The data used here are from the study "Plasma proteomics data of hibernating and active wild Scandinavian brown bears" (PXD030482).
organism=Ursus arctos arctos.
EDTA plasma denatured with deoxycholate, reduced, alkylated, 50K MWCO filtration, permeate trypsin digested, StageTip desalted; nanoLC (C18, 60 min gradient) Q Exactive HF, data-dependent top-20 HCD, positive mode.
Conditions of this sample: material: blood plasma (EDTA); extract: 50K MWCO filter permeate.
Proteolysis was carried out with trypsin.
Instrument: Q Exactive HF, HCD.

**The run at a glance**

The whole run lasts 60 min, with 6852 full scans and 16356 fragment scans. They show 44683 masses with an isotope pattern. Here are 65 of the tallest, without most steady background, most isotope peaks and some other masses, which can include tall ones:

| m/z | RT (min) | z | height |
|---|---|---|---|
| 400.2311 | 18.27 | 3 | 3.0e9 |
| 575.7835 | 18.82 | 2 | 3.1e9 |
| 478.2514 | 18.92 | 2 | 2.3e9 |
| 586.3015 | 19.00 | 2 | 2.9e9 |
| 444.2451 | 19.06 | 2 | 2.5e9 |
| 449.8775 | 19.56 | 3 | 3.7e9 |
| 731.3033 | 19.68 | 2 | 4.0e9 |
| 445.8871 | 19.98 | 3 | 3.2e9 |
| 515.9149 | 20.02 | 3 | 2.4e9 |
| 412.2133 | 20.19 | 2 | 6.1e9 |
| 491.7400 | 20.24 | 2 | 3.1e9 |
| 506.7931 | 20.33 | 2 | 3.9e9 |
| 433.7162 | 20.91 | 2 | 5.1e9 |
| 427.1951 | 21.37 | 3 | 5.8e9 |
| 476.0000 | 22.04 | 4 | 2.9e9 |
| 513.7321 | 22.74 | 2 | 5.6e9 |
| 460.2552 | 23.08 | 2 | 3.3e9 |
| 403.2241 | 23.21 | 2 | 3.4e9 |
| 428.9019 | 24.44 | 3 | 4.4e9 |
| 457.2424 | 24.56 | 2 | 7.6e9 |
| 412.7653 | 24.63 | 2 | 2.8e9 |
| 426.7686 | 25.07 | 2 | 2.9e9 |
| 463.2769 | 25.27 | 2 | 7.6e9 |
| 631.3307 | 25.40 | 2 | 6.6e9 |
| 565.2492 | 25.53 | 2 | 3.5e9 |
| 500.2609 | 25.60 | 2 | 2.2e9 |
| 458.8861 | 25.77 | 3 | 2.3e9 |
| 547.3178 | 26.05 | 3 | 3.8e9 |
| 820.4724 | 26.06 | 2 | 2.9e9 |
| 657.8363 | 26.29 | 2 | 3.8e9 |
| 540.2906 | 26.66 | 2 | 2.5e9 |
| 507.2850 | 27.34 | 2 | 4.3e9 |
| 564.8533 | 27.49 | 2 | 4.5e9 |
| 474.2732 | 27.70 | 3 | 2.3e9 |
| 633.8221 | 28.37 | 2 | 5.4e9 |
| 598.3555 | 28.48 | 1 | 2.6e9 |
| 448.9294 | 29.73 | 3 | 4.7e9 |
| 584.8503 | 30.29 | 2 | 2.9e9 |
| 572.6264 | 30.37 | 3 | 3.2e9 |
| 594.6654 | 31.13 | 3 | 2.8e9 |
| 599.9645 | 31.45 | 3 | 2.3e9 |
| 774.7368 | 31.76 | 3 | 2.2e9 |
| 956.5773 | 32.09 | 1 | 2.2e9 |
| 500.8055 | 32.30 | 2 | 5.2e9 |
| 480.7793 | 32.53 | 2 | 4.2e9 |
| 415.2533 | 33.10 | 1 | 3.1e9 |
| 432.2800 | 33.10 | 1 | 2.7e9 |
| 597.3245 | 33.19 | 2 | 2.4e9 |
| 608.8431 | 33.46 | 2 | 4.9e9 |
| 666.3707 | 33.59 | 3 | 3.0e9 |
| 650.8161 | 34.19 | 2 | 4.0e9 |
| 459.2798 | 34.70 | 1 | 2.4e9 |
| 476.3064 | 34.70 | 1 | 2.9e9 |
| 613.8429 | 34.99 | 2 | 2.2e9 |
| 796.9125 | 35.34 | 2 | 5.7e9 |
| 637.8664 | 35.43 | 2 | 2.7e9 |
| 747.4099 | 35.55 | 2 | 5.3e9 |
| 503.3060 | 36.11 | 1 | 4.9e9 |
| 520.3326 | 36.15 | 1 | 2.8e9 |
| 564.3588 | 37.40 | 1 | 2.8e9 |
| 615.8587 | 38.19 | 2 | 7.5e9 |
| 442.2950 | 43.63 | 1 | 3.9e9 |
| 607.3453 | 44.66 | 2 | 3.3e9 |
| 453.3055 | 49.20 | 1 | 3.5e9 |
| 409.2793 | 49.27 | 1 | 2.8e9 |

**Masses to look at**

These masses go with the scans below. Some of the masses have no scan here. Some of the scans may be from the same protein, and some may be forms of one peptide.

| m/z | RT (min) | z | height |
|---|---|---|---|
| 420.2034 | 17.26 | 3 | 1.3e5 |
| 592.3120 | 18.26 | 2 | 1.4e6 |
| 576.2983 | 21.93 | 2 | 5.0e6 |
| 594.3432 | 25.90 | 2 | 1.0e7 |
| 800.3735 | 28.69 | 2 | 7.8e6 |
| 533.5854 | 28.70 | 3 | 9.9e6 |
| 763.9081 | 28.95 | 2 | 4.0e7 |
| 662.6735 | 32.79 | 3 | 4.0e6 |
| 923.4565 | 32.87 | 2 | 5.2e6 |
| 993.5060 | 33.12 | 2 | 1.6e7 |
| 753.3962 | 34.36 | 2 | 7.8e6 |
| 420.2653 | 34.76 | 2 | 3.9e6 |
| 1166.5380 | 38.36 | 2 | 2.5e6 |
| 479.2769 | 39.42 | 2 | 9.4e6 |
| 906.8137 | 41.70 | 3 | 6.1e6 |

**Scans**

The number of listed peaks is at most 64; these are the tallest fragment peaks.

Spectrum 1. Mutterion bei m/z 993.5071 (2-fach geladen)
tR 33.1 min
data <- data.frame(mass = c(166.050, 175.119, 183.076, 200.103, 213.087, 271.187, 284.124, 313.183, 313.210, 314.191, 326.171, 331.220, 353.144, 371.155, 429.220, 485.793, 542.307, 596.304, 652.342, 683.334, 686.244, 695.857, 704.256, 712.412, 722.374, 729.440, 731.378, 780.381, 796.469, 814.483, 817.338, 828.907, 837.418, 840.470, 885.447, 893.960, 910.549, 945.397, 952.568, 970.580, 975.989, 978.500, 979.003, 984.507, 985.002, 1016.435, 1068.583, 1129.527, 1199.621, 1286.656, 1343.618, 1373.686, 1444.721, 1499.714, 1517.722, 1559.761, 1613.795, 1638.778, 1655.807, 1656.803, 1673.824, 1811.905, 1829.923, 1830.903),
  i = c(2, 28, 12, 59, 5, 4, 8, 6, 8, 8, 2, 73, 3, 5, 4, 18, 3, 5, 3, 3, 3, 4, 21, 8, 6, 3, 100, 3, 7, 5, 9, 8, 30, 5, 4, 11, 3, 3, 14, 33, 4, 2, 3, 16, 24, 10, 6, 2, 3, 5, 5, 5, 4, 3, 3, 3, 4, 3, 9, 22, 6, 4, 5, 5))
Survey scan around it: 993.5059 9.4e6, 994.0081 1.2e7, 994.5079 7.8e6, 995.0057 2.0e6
First choice: AQLPDASSMDLQGLIDRR
Posterior probability: 99%
Protein: Vitamin D-binding protein (GC, A0A452TH18, Ursus maritimus)
Peak identities:
y13++: 731.378
y2: 331.220
b2: 200.103
y8: 970.580
y15++: 837.418
y1: 175.119
precursor-NH3++: 985.002
y15-NH3: 1656.803
precursor-H2O++: 984.507
y8-H2O: 952.568
b2-NH3: 183.076
y16++: 893.960
b10: 1016.435
b16: 1655.807
y15-NH3++: 828.907
y6-NH3: 712.412
PDA internal: 284.124
y2-H2O: 313.210
y2-NH3: 314.191
y9-NH3: 1068.583
y13-H2O++: 722.374
b3: 313.183
y15: 1673.824
y12-NH3: 1373.686
b6: 596.304
PDAS internal: 371.155
y11-NH3: 1286.656
PD internal: 213.087
y7-NH3: 840.470
y12++: 695.857
y3-NH3: 429.220
y16-NH3++: 885.447
y13-NH3: 1444.721
b17: 1811.905
y4-NH3: 542.307
y11++: 652.342
b7: 683.334
y10-NH3: 1199.621
y6: 729.440
y14-NH3: 1559.761
b16-NH3: 1638.778
y14-NH3++: 780.381
LPD internal: 326.171
b11: 1129.527

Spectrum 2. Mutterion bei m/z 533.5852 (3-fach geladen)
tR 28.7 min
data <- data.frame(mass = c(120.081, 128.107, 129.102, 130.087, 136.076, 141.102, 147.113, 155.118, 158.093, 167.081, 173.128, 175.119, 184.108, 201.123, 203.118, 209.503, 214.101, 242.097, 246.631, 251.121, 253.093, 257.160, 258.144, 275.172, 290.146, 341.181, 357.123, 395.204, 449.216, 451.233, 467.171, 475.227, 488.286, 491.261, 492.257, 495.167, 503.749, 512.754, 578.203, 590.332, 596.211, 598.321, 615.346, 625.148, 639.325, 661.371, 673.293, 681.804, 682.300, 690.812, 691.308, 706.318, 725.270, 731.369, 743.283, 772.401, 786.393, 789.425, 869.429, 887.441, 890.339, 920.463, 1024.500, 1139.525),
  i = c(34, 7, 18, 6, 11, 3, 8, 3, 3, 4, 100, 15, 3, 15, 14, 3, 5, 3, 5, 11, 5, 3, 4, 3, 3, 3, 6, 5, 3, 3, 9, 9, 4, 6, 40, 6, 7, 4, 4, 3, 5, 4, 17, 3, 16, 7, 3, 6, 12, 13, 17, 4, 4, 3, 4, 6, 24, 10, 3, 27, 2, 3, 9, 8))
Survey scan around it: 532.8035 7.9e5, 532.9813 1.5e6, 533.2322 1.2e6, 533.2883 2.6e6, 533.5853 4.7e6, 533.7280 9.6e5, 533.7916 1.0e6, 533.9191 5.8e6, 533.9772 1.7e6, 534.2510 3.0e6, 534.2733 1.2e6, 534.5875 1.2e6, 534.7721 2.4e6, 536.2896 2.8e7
First choice: TVQMDHTFFPGYR
Posterior probability: 99%
Protein: xanthine dehydrogenase (XDH, A0A452RHW3, Ursus americanus)
Peak identities:
a2: 173.128
y4: 492.257
F immonium: 120.081
y7: 887.441
y6: 786.393
y11-NH3++: 691.308
y5: 639.325
y1: 175.119
b2: 201.123
y11-H2O++: 690.812
Y immonium: 136.076
y8: 1024.500
y4-NH3: 475.227
y9: 1139.525
y8-H2O++: 503.749
y3: 395.204
DH internal: 253.093
y4++: 246.631
y8++: 512.754
y7-H2O: 869.429
y1-NH3: 158.093
FFPG internal: 449.216
Probably mixed in: FMQAVTGWK (2+), giving y1 147.113, y4 491.261, y5 590.332, y6 661.371, y7 789.425, y8 920.463

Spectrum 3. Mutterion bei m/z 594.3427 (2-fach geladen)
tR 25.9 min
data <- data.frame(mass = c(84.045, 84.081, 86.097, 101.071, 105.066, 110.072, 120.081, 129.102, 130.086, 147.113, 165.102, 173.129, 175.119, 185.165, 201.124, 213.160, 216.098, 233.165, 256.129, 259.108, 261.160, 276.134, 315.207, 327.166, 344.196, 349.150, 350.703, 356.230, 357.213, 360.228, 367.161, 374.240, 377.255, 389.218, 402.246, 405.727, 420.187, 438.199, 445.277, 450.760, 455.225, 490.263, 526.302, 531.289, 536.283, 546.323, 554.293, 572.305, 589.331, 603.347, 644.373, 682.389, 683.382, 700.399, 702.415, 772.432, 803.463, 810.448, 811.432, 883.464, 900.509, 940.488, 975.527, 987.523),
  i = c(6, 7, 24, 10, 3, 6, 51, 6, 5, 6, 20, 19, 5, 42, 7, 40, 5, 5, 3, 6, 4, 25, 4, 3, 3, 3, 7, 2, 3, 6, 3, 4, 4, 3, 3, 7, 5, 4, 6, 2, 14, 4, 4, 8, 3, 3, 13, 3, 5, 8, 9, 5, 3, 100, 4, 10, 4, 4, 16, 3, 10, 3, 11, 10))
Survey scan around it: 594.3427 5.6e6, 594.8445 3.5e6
First choice: VLFQPGTAQVK
Posterior probability: 99%
Protein: xanthine dehydrogenase (XDH, A0A452RHW3, Ursus americanus)
Peak identities:
y7: 700.399
F immonium: 120.081
a2: 185.165
b2: 213.160
FQ internal: 276.134
L/I immonium: 86.097
y8-NH3: 811.432
PGTAQ internal: 455.225
PGTAQV internal: 554.293
y9: 975.527
Q immonium: 101.071
y6: 603.347
y7++: 350.703
K-NH3 immonium: 84.081
y8-H2O++: 405.727
b3: 360.228
y1-H2O: 129.102
y1: 147.113
Q-NH3 immonium: 84.045
y4: 445.277
y1-NH3: 130.086
LF-CO internal: 233.165
y7-H2O: 682.389
y3: 374.240
y8-H2O: 810.448
LF internal: 261.160
PGTA internal: 327.166
y3-NH3: 357.213
LFQ internal: 389.218
y5: 546.323
PGT internal: 256.129
y3-H2O: 356.230

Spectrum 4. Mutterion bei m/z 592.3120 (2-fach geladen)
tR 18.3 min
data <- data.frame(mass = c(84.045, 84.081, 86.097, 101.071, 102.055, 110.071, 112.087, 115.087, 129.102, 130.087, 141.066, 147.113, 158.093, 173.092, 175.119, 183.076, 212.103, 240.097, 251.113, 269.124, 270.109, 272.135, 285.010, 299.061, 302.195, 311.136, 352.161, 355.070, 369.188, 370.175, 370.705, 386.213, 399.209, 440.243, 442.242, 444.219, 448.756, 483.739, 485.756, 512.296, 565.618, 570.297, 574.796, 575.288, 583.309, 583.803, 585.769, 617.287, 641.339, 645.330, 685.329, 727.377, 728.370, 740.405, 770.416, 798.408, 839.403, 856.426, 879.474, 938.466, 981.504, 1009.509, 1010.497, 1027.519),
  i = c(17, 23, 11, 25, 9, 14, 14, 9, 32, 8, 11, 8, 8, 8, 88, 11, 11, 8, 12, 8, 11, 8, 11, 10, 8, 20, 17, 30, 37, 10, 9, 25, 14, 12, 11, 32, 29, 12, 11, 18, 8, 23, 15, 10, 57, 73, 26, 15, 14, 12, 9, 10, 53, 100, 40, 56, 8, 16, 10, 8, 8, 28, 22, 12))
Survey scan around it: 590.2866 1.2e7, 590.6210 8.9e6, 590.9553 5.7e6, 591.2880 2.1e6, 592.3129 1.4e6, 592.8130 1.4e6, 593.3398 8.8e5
First choice: DTARPSGIPNR
Posterior probability: 75%
Peak identities:
y7: 740.405
y1: 175.119
precursor-NH3++: 583.803
precursor-H2O++: 583.309
b8: 798.408
a8: 770.416
y3-NH3: 369.188
b4: 444.219
y8++: 448.756
b10: 1009.509
y3: 386.213
R-NH3 immonium: 112.087
y8-NH3++: 440.243
L/I immonium: 86.097
b3-H2O: 270.109
PN internal: 212.103
y8-NH3: 879.474
y7++: 370.705
b7: 685.329
a10: 981.504
y1-NH3: 158.093
y2-NH3: 272.135
TA internal: 173.092

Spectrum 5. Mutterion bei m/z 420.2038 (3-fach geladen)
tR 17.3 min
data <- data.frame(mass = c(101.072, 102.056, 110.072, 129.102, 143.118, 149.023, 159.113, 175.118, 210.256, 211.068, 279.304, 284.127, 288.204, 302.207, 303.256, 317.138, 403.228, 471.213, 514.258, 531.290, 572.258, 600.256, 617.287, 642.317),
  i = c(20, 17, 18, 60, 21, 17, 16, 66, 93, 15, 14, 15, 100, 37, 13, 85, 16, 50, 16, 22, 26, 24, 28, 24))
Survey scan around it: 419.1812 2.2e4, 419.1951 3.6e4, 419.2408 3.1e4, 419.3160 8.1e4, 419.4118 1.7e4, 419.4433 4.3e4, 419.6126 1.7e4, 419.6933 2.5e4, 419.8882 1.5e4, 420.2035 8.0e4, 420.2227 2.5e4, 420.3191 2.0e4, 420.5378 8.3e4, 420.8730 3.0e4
First choice: RC(cam)PGEQQDIR
Posterior probability: 99%
Protein: Complement factor properdin (CFP, A0A452S6D2, Ursus americanus)
Peak identities:
y2: 288.204
b2: 317.138
y1: 175.118
b4: 471.213
a5: 572.258
y5-NH3: 642.317
b5: 600.256
y4: 531.290
Q immonium: 101.072
E immonium: 102.056
y4-NH3: 514.258
y3: 403.228

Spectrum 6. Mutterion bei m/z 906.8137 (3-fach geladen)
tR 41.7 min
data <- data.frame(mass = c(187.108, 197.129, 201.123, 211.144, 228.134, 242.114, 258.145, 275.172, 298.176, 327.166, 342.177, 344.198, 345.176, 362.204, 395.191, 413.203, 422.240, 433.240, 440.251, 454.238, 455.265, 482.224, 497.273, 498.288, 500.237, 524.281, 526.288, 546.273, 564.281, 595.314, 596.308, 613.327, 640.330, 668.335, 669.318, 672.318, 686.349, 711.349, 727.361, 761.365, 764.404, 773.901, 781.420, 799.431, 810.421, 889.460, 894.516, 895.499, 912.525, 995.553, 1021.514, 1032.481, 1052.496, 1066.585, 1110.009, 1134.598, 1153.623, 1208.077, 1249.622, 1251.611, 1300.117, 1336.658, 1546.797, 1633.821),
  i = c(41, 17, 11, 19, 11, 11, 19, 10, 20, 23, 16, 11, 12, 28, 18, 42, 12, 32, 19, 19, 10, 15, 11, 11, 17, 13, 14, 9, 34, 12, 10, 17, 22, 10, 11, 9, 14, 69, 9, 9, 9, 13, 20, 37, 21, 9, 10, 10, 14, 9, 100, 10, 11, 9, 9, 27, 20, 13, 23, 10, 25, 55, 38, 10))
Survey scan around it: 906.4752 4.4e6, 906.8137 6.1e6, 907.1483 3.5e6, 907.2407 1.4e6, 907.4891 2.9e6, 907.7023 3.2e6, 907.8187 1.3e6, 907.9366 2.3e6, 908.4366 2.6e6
First choice: SVASLGGNIITASPISDLNPVFMASGAK as its M+1 isotope
Posterior probability: 99%
Protein: xanthine dehydrogenase (XDH, A0A452RHW3, Ursus americanus)
Peak identities:
y10: 1021.514
y7: 711.349
y13: 1336.658
PISD internal: 413.203
b2: 187.108
y15: 1546.797
b9: 799.431
y6: 564.281
y5: 433.240
y4: 362.204
y11: 1134.598
y12: 1249.622
b4-H2O: 327.166
PISDLN internal: 640.330
y8: 810.421
SPI internal: 298.176
b9-H2O: 781.420
b13-H2O: 1153.623
b3: 258.145
b5-H2O: 440.251
PI internal: 211.144
y9++: 454.238
PV internal: 197.129
LGGN internal: 342.177
b8: 686.349
PISDL internal: 526.288
y15++: 773.901
b4: 345.176
NI internal: 228.134
b6-H2O: 497.273
b8-NH3: 669.318
y2-NH3: 201.123
PVF internal: 344.198
y3: 275.172
y16: 1633.821
b8-H2O: 668.335
b11-H2O: 995.553
y6-H2O: 546.273
y9-H2O: 889.460
b12-H2O: 1066.585

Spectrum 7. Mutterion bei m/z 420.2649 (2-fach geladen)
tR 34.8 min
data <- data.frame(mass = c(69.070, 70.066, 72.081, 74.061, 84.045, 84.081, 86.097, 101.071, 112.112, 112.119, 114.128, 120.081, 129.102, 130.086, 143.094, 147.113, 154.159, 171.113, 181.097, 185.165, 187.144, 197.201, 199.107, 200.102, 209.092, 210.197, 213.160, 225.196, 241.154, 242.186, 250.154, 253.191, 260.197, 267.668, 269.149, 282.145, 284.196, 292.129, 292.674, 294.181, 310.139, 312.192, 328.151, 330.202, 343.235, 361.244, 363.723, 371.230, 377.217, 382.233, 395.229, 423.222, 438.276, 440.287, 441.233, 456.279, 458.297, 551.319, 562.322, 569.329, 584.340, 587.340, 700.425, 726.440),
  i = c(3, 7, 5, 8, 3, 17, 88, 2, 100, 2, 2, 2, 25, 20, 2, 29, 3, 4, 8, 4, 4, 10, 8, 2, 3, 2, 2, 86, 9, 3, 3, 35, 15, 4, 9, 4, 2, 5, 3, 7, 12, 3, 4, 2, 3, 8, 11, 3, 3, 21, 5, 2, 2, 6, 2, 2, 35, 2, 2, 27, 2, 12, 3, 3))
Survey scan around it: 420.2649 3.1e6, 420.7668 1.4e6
First choice: (+26)-ILEPTLK
Posterior probability: 85%
Protein: Vitamin D-binding protein (GC, A0A452TH18, Ursus maritimus)
Peak identities:
a1: 112.112
L/I immonium: 86.097
a2: 225.196
b2: 253.191
y4: 458.297
y1: 147.113
y5-H2O: 569.329
y1-H2O: 129.102
b3: 382.233
y1-NH3: 130.086
K-NH3 immonium: 84.081
y2: 260.197
y5: 587.340
EPT-H2O internal: 310.139
PT internal: 199.107
y3: 361.244
T immonium: 74.061
PT-H2O internal: 181.097
P immonium: 70.066
PTL-H2O internal: 294.181
y4-H2O: 440.287
PT-CO internal: 171.113
EPT internal: 328.151
PTL internal: 312.192
y2-H2O: 242.186
y6: 700.425
y3-H2O: 343.235
E-H2O immonium: 84.045
b5-H2O: 562.322
LEPT internal: 441.233

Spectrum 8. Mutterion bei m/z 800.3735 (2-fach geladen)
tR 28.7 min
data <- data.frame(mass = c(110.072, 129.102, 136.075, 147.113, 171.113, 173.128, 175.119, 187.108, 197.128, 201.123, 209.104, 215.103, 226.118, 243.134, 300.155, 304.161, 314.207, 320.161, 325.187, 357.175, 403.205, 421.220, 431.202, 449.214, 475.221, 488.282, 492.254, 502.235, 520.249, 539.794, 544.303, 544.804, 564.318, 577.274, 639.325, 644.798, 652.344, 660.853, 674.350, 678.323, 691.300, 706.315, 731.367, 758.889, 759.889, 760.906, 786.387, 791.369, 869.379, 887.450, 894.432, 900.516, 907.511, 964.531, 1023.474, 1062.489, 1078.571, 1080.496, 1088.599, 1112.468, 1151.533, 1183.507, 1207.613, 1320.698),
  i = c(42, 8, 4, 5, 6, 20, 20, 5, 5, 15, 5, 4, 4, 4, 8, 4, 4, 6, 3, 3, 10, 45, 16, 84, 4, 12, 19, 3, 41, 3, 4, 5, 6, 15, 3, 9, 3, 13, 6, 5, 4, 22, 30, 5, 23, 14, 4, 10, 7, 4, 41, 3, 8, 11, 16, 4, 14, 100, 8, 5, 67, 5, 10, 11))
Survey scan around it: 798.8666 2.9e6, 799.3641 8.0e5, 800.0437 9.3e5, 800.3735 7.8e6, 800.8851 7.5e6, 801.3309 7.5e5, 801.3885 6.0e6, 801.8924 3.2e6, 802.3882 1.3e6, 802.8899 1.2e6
First choice: TVQMDHTFFPGYR as its M+1 isotope
Posterior probability: 55%
Protein: xanthine dehydrogenase (XDH, A0A452RHW3, Ursus americanus), if the peptide is right
Peak identities:
H immonium: 110.072
a2: 173.128
y1: 175.119
y4: 492.254
b2: 201.123
precursor-NH3++: 791.369
y6: 786.387
y7: 887.450
Y immonium: 136.075
y11-NH3++: 691.300
y4-NH3: 475.221
y5: 639.325

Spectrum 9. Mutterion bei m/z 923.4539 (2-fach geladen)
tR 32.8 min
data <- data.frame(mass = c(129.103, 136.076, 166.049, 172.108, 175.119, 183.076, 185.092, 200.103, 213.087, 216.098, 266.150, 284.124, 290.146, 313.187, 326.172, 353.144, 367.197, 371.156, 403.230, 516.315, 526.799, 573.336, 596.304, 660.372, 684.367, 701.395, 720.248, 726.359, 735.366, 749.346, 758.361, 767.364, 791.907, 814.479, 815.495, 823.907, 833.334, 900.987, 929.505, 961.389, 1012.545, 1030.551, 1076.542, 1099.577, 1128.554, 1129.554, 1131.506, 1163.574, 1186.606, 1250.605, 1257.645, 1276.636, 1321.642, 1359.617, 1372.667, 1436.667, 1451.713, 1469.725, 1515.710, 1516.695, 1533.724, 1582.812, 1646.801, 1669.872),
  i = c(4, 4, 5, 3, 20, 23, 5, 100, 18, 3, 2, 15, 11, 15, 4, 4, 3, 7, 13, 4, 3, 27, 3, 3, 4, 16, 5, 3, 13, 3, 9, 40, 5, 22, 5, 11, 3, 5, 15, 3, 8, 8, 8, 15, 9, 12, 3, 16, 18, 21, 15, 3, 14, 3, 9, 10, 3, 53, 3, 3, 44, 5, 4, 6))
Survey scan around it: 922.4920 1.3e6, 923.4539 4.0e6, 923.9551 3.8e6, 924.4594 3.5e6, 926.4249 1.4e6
Compared with scan 1, this peptide measures about 140.11 Da lighter. The peaks in common include scan 1's b2, b3, b6 and y1. Moved by the same mass, divided by the ion's charge: scan 1's y15 to 1533.724 (y14 here), y15++ to 767.364 (y14++ here), y16++ to 823.907 (y15++ here).
First choice: AQLPDASSM(ox)DLQGLIDR
Posterior probability: 99%
Protein: Vitamin D-binding protein (GC, A0A452TH18, Ursus maritimus)
Peak identities:
b2: 200.103
y14-CH4SO: 1469.725
y14: 1533.724
y14++: 767.364
y5: 573.336
b2-NH3: 183.076
y7: 814.479
y11: 1250.605
y1: 175.119
PD internal: 213.087
y11-CH4SO: 1186.606
y6: 701.395
y10: 1163.574
y10-CH4SO: 1099.577
PDA internal: 284.124
y8: 929.505
y12-CH4SO: 1257.645
b3: 313.187
y12: 1321.642
y3: 403.230
y14-CH4SO++: 735.366
y2: 290.146
y15++: 823.907
y13: 1436.667
y14-H2O++: 758.361
y13-CH4SO: 1372.667
y9: 1076.542
y9-CH4SO: 1012.545
PDAS internal: 371.156
PD-CO internal: 185.092
y15-CH4SO: 1582.812
y15-CH4SO++: 791.907
y15: 1646.801
y4: 516.315
y6-NH3: 684.367
LPD internal: 326.172
y14-H2O: 1515.710
a2: 172.108
y14-NH3: 1516.695
b6: 596.304

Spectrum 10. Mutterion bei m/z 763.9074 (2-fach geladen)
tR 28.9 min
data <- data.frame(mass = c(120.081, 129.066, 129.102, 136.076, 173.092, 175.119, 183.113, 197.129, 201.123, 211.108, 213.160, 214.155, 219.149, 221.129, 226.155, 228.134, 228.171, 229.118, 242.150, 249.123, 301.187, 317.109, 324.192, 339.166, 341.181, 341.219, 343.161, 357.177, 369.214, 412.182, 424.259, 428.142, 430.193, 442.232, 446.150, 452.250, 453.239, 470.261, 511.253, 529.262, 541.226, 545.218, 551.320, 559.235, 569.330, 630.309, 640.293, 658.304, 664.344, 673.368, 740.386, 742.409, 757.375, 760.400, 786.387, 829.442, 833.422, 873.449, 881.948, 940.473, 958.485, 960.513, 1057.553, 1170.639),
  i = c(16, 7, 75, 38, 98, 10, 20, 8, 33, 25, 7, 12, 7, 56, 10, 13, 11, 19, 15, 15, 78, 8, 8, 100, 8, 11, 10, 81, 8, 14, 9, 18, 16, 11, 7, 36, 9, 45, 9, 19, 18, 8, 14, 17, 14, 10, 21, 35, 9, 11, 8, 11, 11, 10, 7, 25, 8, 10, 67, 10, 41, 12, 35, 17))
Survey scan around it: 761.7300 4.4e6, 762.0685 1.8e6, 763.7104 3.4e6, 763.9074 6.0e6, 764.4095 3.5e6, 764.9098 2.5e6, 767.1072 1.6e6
First choice: no reliable match

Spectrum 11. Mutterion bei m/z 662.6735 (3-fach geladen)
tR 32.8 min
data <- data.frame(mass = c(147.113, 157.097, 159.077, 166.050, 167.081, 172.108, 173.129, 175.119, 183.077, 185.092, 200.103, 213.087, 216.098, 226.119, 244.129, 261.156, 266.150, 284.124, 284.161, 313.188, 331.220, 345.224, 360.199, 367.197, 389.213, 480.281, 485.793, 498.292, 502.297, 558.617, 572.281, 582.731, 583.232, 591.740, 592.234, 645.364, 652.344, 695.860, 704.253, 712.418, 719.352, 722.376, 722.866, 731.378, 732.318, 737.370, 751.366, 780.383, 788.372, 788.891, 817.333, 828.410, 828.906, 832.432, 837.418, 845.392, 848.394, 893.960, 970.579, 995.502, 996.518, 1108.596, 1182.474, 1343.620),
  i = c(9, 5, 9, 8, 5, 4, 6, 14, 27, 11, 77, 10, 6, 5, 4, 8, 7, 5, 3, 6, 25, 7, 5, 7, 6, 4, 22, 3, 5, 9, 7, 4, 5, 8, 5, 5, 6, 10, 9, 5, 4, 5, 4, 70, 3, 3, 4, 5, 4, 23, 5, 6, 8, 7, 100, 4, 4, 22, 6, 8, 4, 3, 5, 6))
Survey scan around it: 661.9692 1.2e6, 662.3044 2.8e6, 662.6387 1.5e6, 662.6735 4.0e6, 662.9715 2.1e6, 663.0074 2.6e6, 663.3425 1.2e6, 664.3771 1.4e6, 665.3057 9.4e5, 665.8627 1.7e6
The same neutral mass as scan 1, at another charge and at about the same time. Recurring here: scan 1's y1, y2, y8, y11++, y12++, y13++, y15++ and y16++.
First choice: AQLPDASSMDLQGLIDRR
Posterior probability: 99%
Protein: Vitamin D-binding protein (GC, A0A452TH18, Ursus maritimus)
Peak identities:
y15++: 837.418
b2: 200.103
y13++: 731.378
b2-NH3: 183.077
y2: 331.220
y14++: 788.891
y16++: 893.960
y8++: 485.793
y1: 175.119
PD-CO internal: 185.092
y12++: 695.860
PD internal: 213.087
y15+++: 558.617
AS internal: 159.077
y15-NH3++: 828.906
b3: 313.188
y8: 970.579
y15-H2O++: 828.410
y11++: 652.344
PDA internal: 284.124
y14-NH3++: 780.383
y13-H2O++: 722.376
y13-NH3++: 722.866
a2: 172.108

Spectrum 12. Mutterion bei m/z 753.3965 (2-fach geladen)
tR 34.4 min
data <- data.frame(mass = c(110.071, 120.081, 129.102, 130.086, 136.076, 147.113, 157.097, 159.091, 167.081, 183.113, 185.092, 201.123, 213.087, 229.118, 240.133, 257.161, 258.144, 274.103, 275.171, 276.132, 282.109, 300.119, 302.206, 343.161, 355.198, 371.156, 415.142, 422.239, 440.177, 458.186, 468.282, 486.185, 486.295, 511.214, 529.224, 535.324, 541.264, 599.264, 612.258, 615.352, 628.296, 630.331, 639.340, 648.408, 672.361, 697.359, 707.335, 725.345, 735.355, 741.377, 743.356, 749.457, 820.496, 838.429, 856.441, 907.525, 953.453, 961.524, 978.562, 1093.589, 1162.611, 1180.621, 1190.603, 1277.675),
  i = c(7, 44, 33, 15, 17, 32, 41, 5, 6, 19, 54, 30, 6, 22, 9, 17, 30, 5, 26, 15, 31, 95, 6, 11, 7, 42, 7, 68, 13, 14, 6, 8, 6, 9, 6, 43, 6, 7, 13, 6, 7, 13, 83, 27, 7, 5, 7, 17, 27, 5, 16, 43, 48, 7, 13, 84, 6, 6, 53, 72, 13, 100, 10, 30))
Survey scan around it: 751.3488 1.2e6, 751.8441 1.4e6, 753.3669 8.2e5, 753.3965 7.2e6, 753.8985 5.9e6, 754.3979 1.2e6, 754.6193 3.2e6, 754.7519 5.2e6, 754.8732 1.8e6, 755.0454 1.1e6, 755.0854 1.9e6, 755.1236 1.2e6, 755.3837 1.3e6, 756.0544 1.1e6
First choice: LDPSDASATLLFQK
Posterior probability: 99%
Protein: xanthine dehydrogenase (XDH, A0A452RHW3, Ursus americanus)
Peak identities:
y11: 1180.621
DPS internal: 300.119
y8: 907.525
y12++: 639.340
y10: 1093.589
y3: 422.239
PS internal: 185.092
y9: 978.562
y7: 820.496
F immonium: 120.081
y4: 535.324
y6: 749.457
PSDA internal: 371.156
PS-CO internal: 157.097
y1-H2O: 129.102
y1: 147.113
DPS-H2O internal: 282.109
y12: 1277.675
a2: 201.123
y2-NH3: 258.144
y5: 648.408
y2: 275.171
b2: 229.118
y2-H2O: 257.161
y1-NH3: 130.086
PSDAS internal: 458.186
y12-H2O++: 630.331
y11-H2O: 1162.611
b6: 599.264
DP internal: 213.087
PSDASA internal: 529.224
PS-H2O internal: 167.081
b10-H2O: 953.453
SDA internal: 274.103

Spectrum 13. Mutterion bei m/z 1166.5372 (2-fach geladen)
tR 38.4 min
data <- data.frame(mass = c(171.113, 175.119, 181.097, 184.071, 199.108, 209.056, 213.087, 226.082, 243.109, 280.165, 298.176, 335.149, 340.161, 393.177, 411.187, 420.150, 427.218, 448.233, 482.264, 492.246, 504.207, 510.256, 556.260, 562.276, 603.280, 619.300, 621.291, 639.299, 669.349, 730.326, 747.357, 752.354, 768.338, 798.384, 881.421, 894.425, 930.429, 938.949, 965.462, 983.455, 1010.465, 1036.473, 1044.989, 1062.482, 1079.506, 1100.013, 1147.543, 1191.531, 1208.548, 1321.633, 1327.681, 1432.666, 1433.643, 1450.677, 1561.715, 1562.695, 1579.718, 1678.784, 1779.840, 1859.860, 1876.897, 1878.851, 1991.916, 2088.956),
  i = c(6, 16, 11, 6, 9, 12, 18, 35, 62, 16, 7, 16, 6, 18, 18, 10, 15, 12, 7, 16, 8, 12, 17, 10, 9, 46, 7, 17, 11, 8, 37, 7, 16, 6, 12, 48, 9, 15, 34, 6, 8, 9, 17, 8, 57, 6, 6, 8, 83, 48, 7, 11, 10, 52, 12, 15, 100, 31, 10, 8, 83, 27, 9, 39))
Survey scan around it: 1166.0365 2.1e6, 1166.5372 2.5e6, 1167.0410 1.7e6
First choice: NQPDPTVEEIENAFQGNLC(cam)R as its M+1 isotope
Posterior probability: 99%
Protein: xanthine dehydrogenase (XDH, A0A452RHW3, Ursus americanus)
Peak identities:
y13: 1579.718
y10: 1208.548
y16: 1876.897
b2: 243.109
y9: 1079.506
y12: 1450.677
y7: 894.425
y11: 1321.633
y5: 619.300
y18: 2088.956
y6: 747.357
b2-NH3: 226.082
y8: 965.462
y14: 1678.784
PDPT internal: 411.187
PD internal: 213.087
PTVEE internal: 556.260
y18++: 1044.989
PDPTVE internal: 639.299
PTV-H2O internal: 280.165
y1: 175.119
y2: 335.149
y13-NH3: 1562.695
PTVE internal: 427.218
y16++: 938.949
y3: 448.233
y15-H2O++: 881.421
PDPTV internal: 510.256
y13-H2O: 1561.715
PT-H2O internal: 181.097
PTVEEI internal: 669.349
y12-H2O: 1432.666
y15: 1779.840
y12-NH3: 1433.643
y4: 562.276
y16-NH3++: 930.429
PT internal: 199.108
y18-NH3++: 1036.473
y17: 1991.916
y16-NH3: 1859.860
y6-NH3: 730.326
y9-NH3: 1062.482
y10-NH3: 1191.531
b7: 752.354
PTV internal: 298.176
y19-H2O++: 1100.013
PT-CO internal: 171.113
b3: 340.161

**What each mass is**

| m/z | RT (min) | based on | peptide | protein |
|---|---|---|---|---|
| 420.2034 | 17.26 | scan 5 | RC(cam)PGEQQDIR | CFP |
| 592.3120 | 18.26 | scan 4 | DTARPSGIPNR (uncertain) | - |
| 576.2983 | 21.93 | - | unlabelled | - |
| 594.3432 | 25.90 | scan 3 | VLFQPGTAQVK | XDH |
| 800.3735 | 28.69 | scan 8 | TVQMDHTFFPGYR as its M+1 isotope (uncertain) | XDH, if the peptide is right |
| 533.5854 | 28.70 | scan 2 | TVQMDHTFFPGYR | XDH |
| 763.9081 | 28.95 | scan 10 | unlabelled | - |
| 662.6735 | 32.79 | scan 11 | AQLPDASSMDLQGLIDRR | Vitamin D-binding protein (A0A452TH18) |
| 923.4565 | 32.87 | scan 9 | AQLPDASSM(ox)DLQGLIDR | Vitamin D-binding protein (A0A452TH18) |
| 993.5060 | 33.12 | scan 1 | AQLPDASSMDLQGLIDRR | Vitamin D-binding protein (A0A452TH18) |
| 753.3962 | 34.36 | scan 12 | LDPSDASATLLFQK | XDH |
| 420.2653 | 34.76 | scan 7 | (+26)-ILEPTLK | Vitamin D-binding protein (A0A452TH18) |
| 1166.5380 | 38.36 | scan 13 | NQPDPTVEEIENAFQGNLC(cam)R as its M+1 isotope | XDH |
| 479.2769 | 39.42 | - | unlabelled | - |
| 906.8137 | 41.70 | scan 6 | SVASLGGNIITASPISDLNPVFMASGAK as its M+1 isotope | XDH |

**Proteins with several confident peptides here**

- Scans 1, 7, 9 and 11: 3 peptides of Vitamin D-binding protein (GC, A0A452TH18, Ursus maritimus). These scans cover residues 451-457 and 515-532 of its 561 residues.
- Scans 2, 3, 6, 12 and 13: 5 peptides of xanthine dehydrogenase (XDH, A0A452RHW3, Ursus americanus). These scans cover residues 102-121, 325-352, 363-375, 421-431 and 520-533 of its 1313 residues. Scan 8 may belong here too.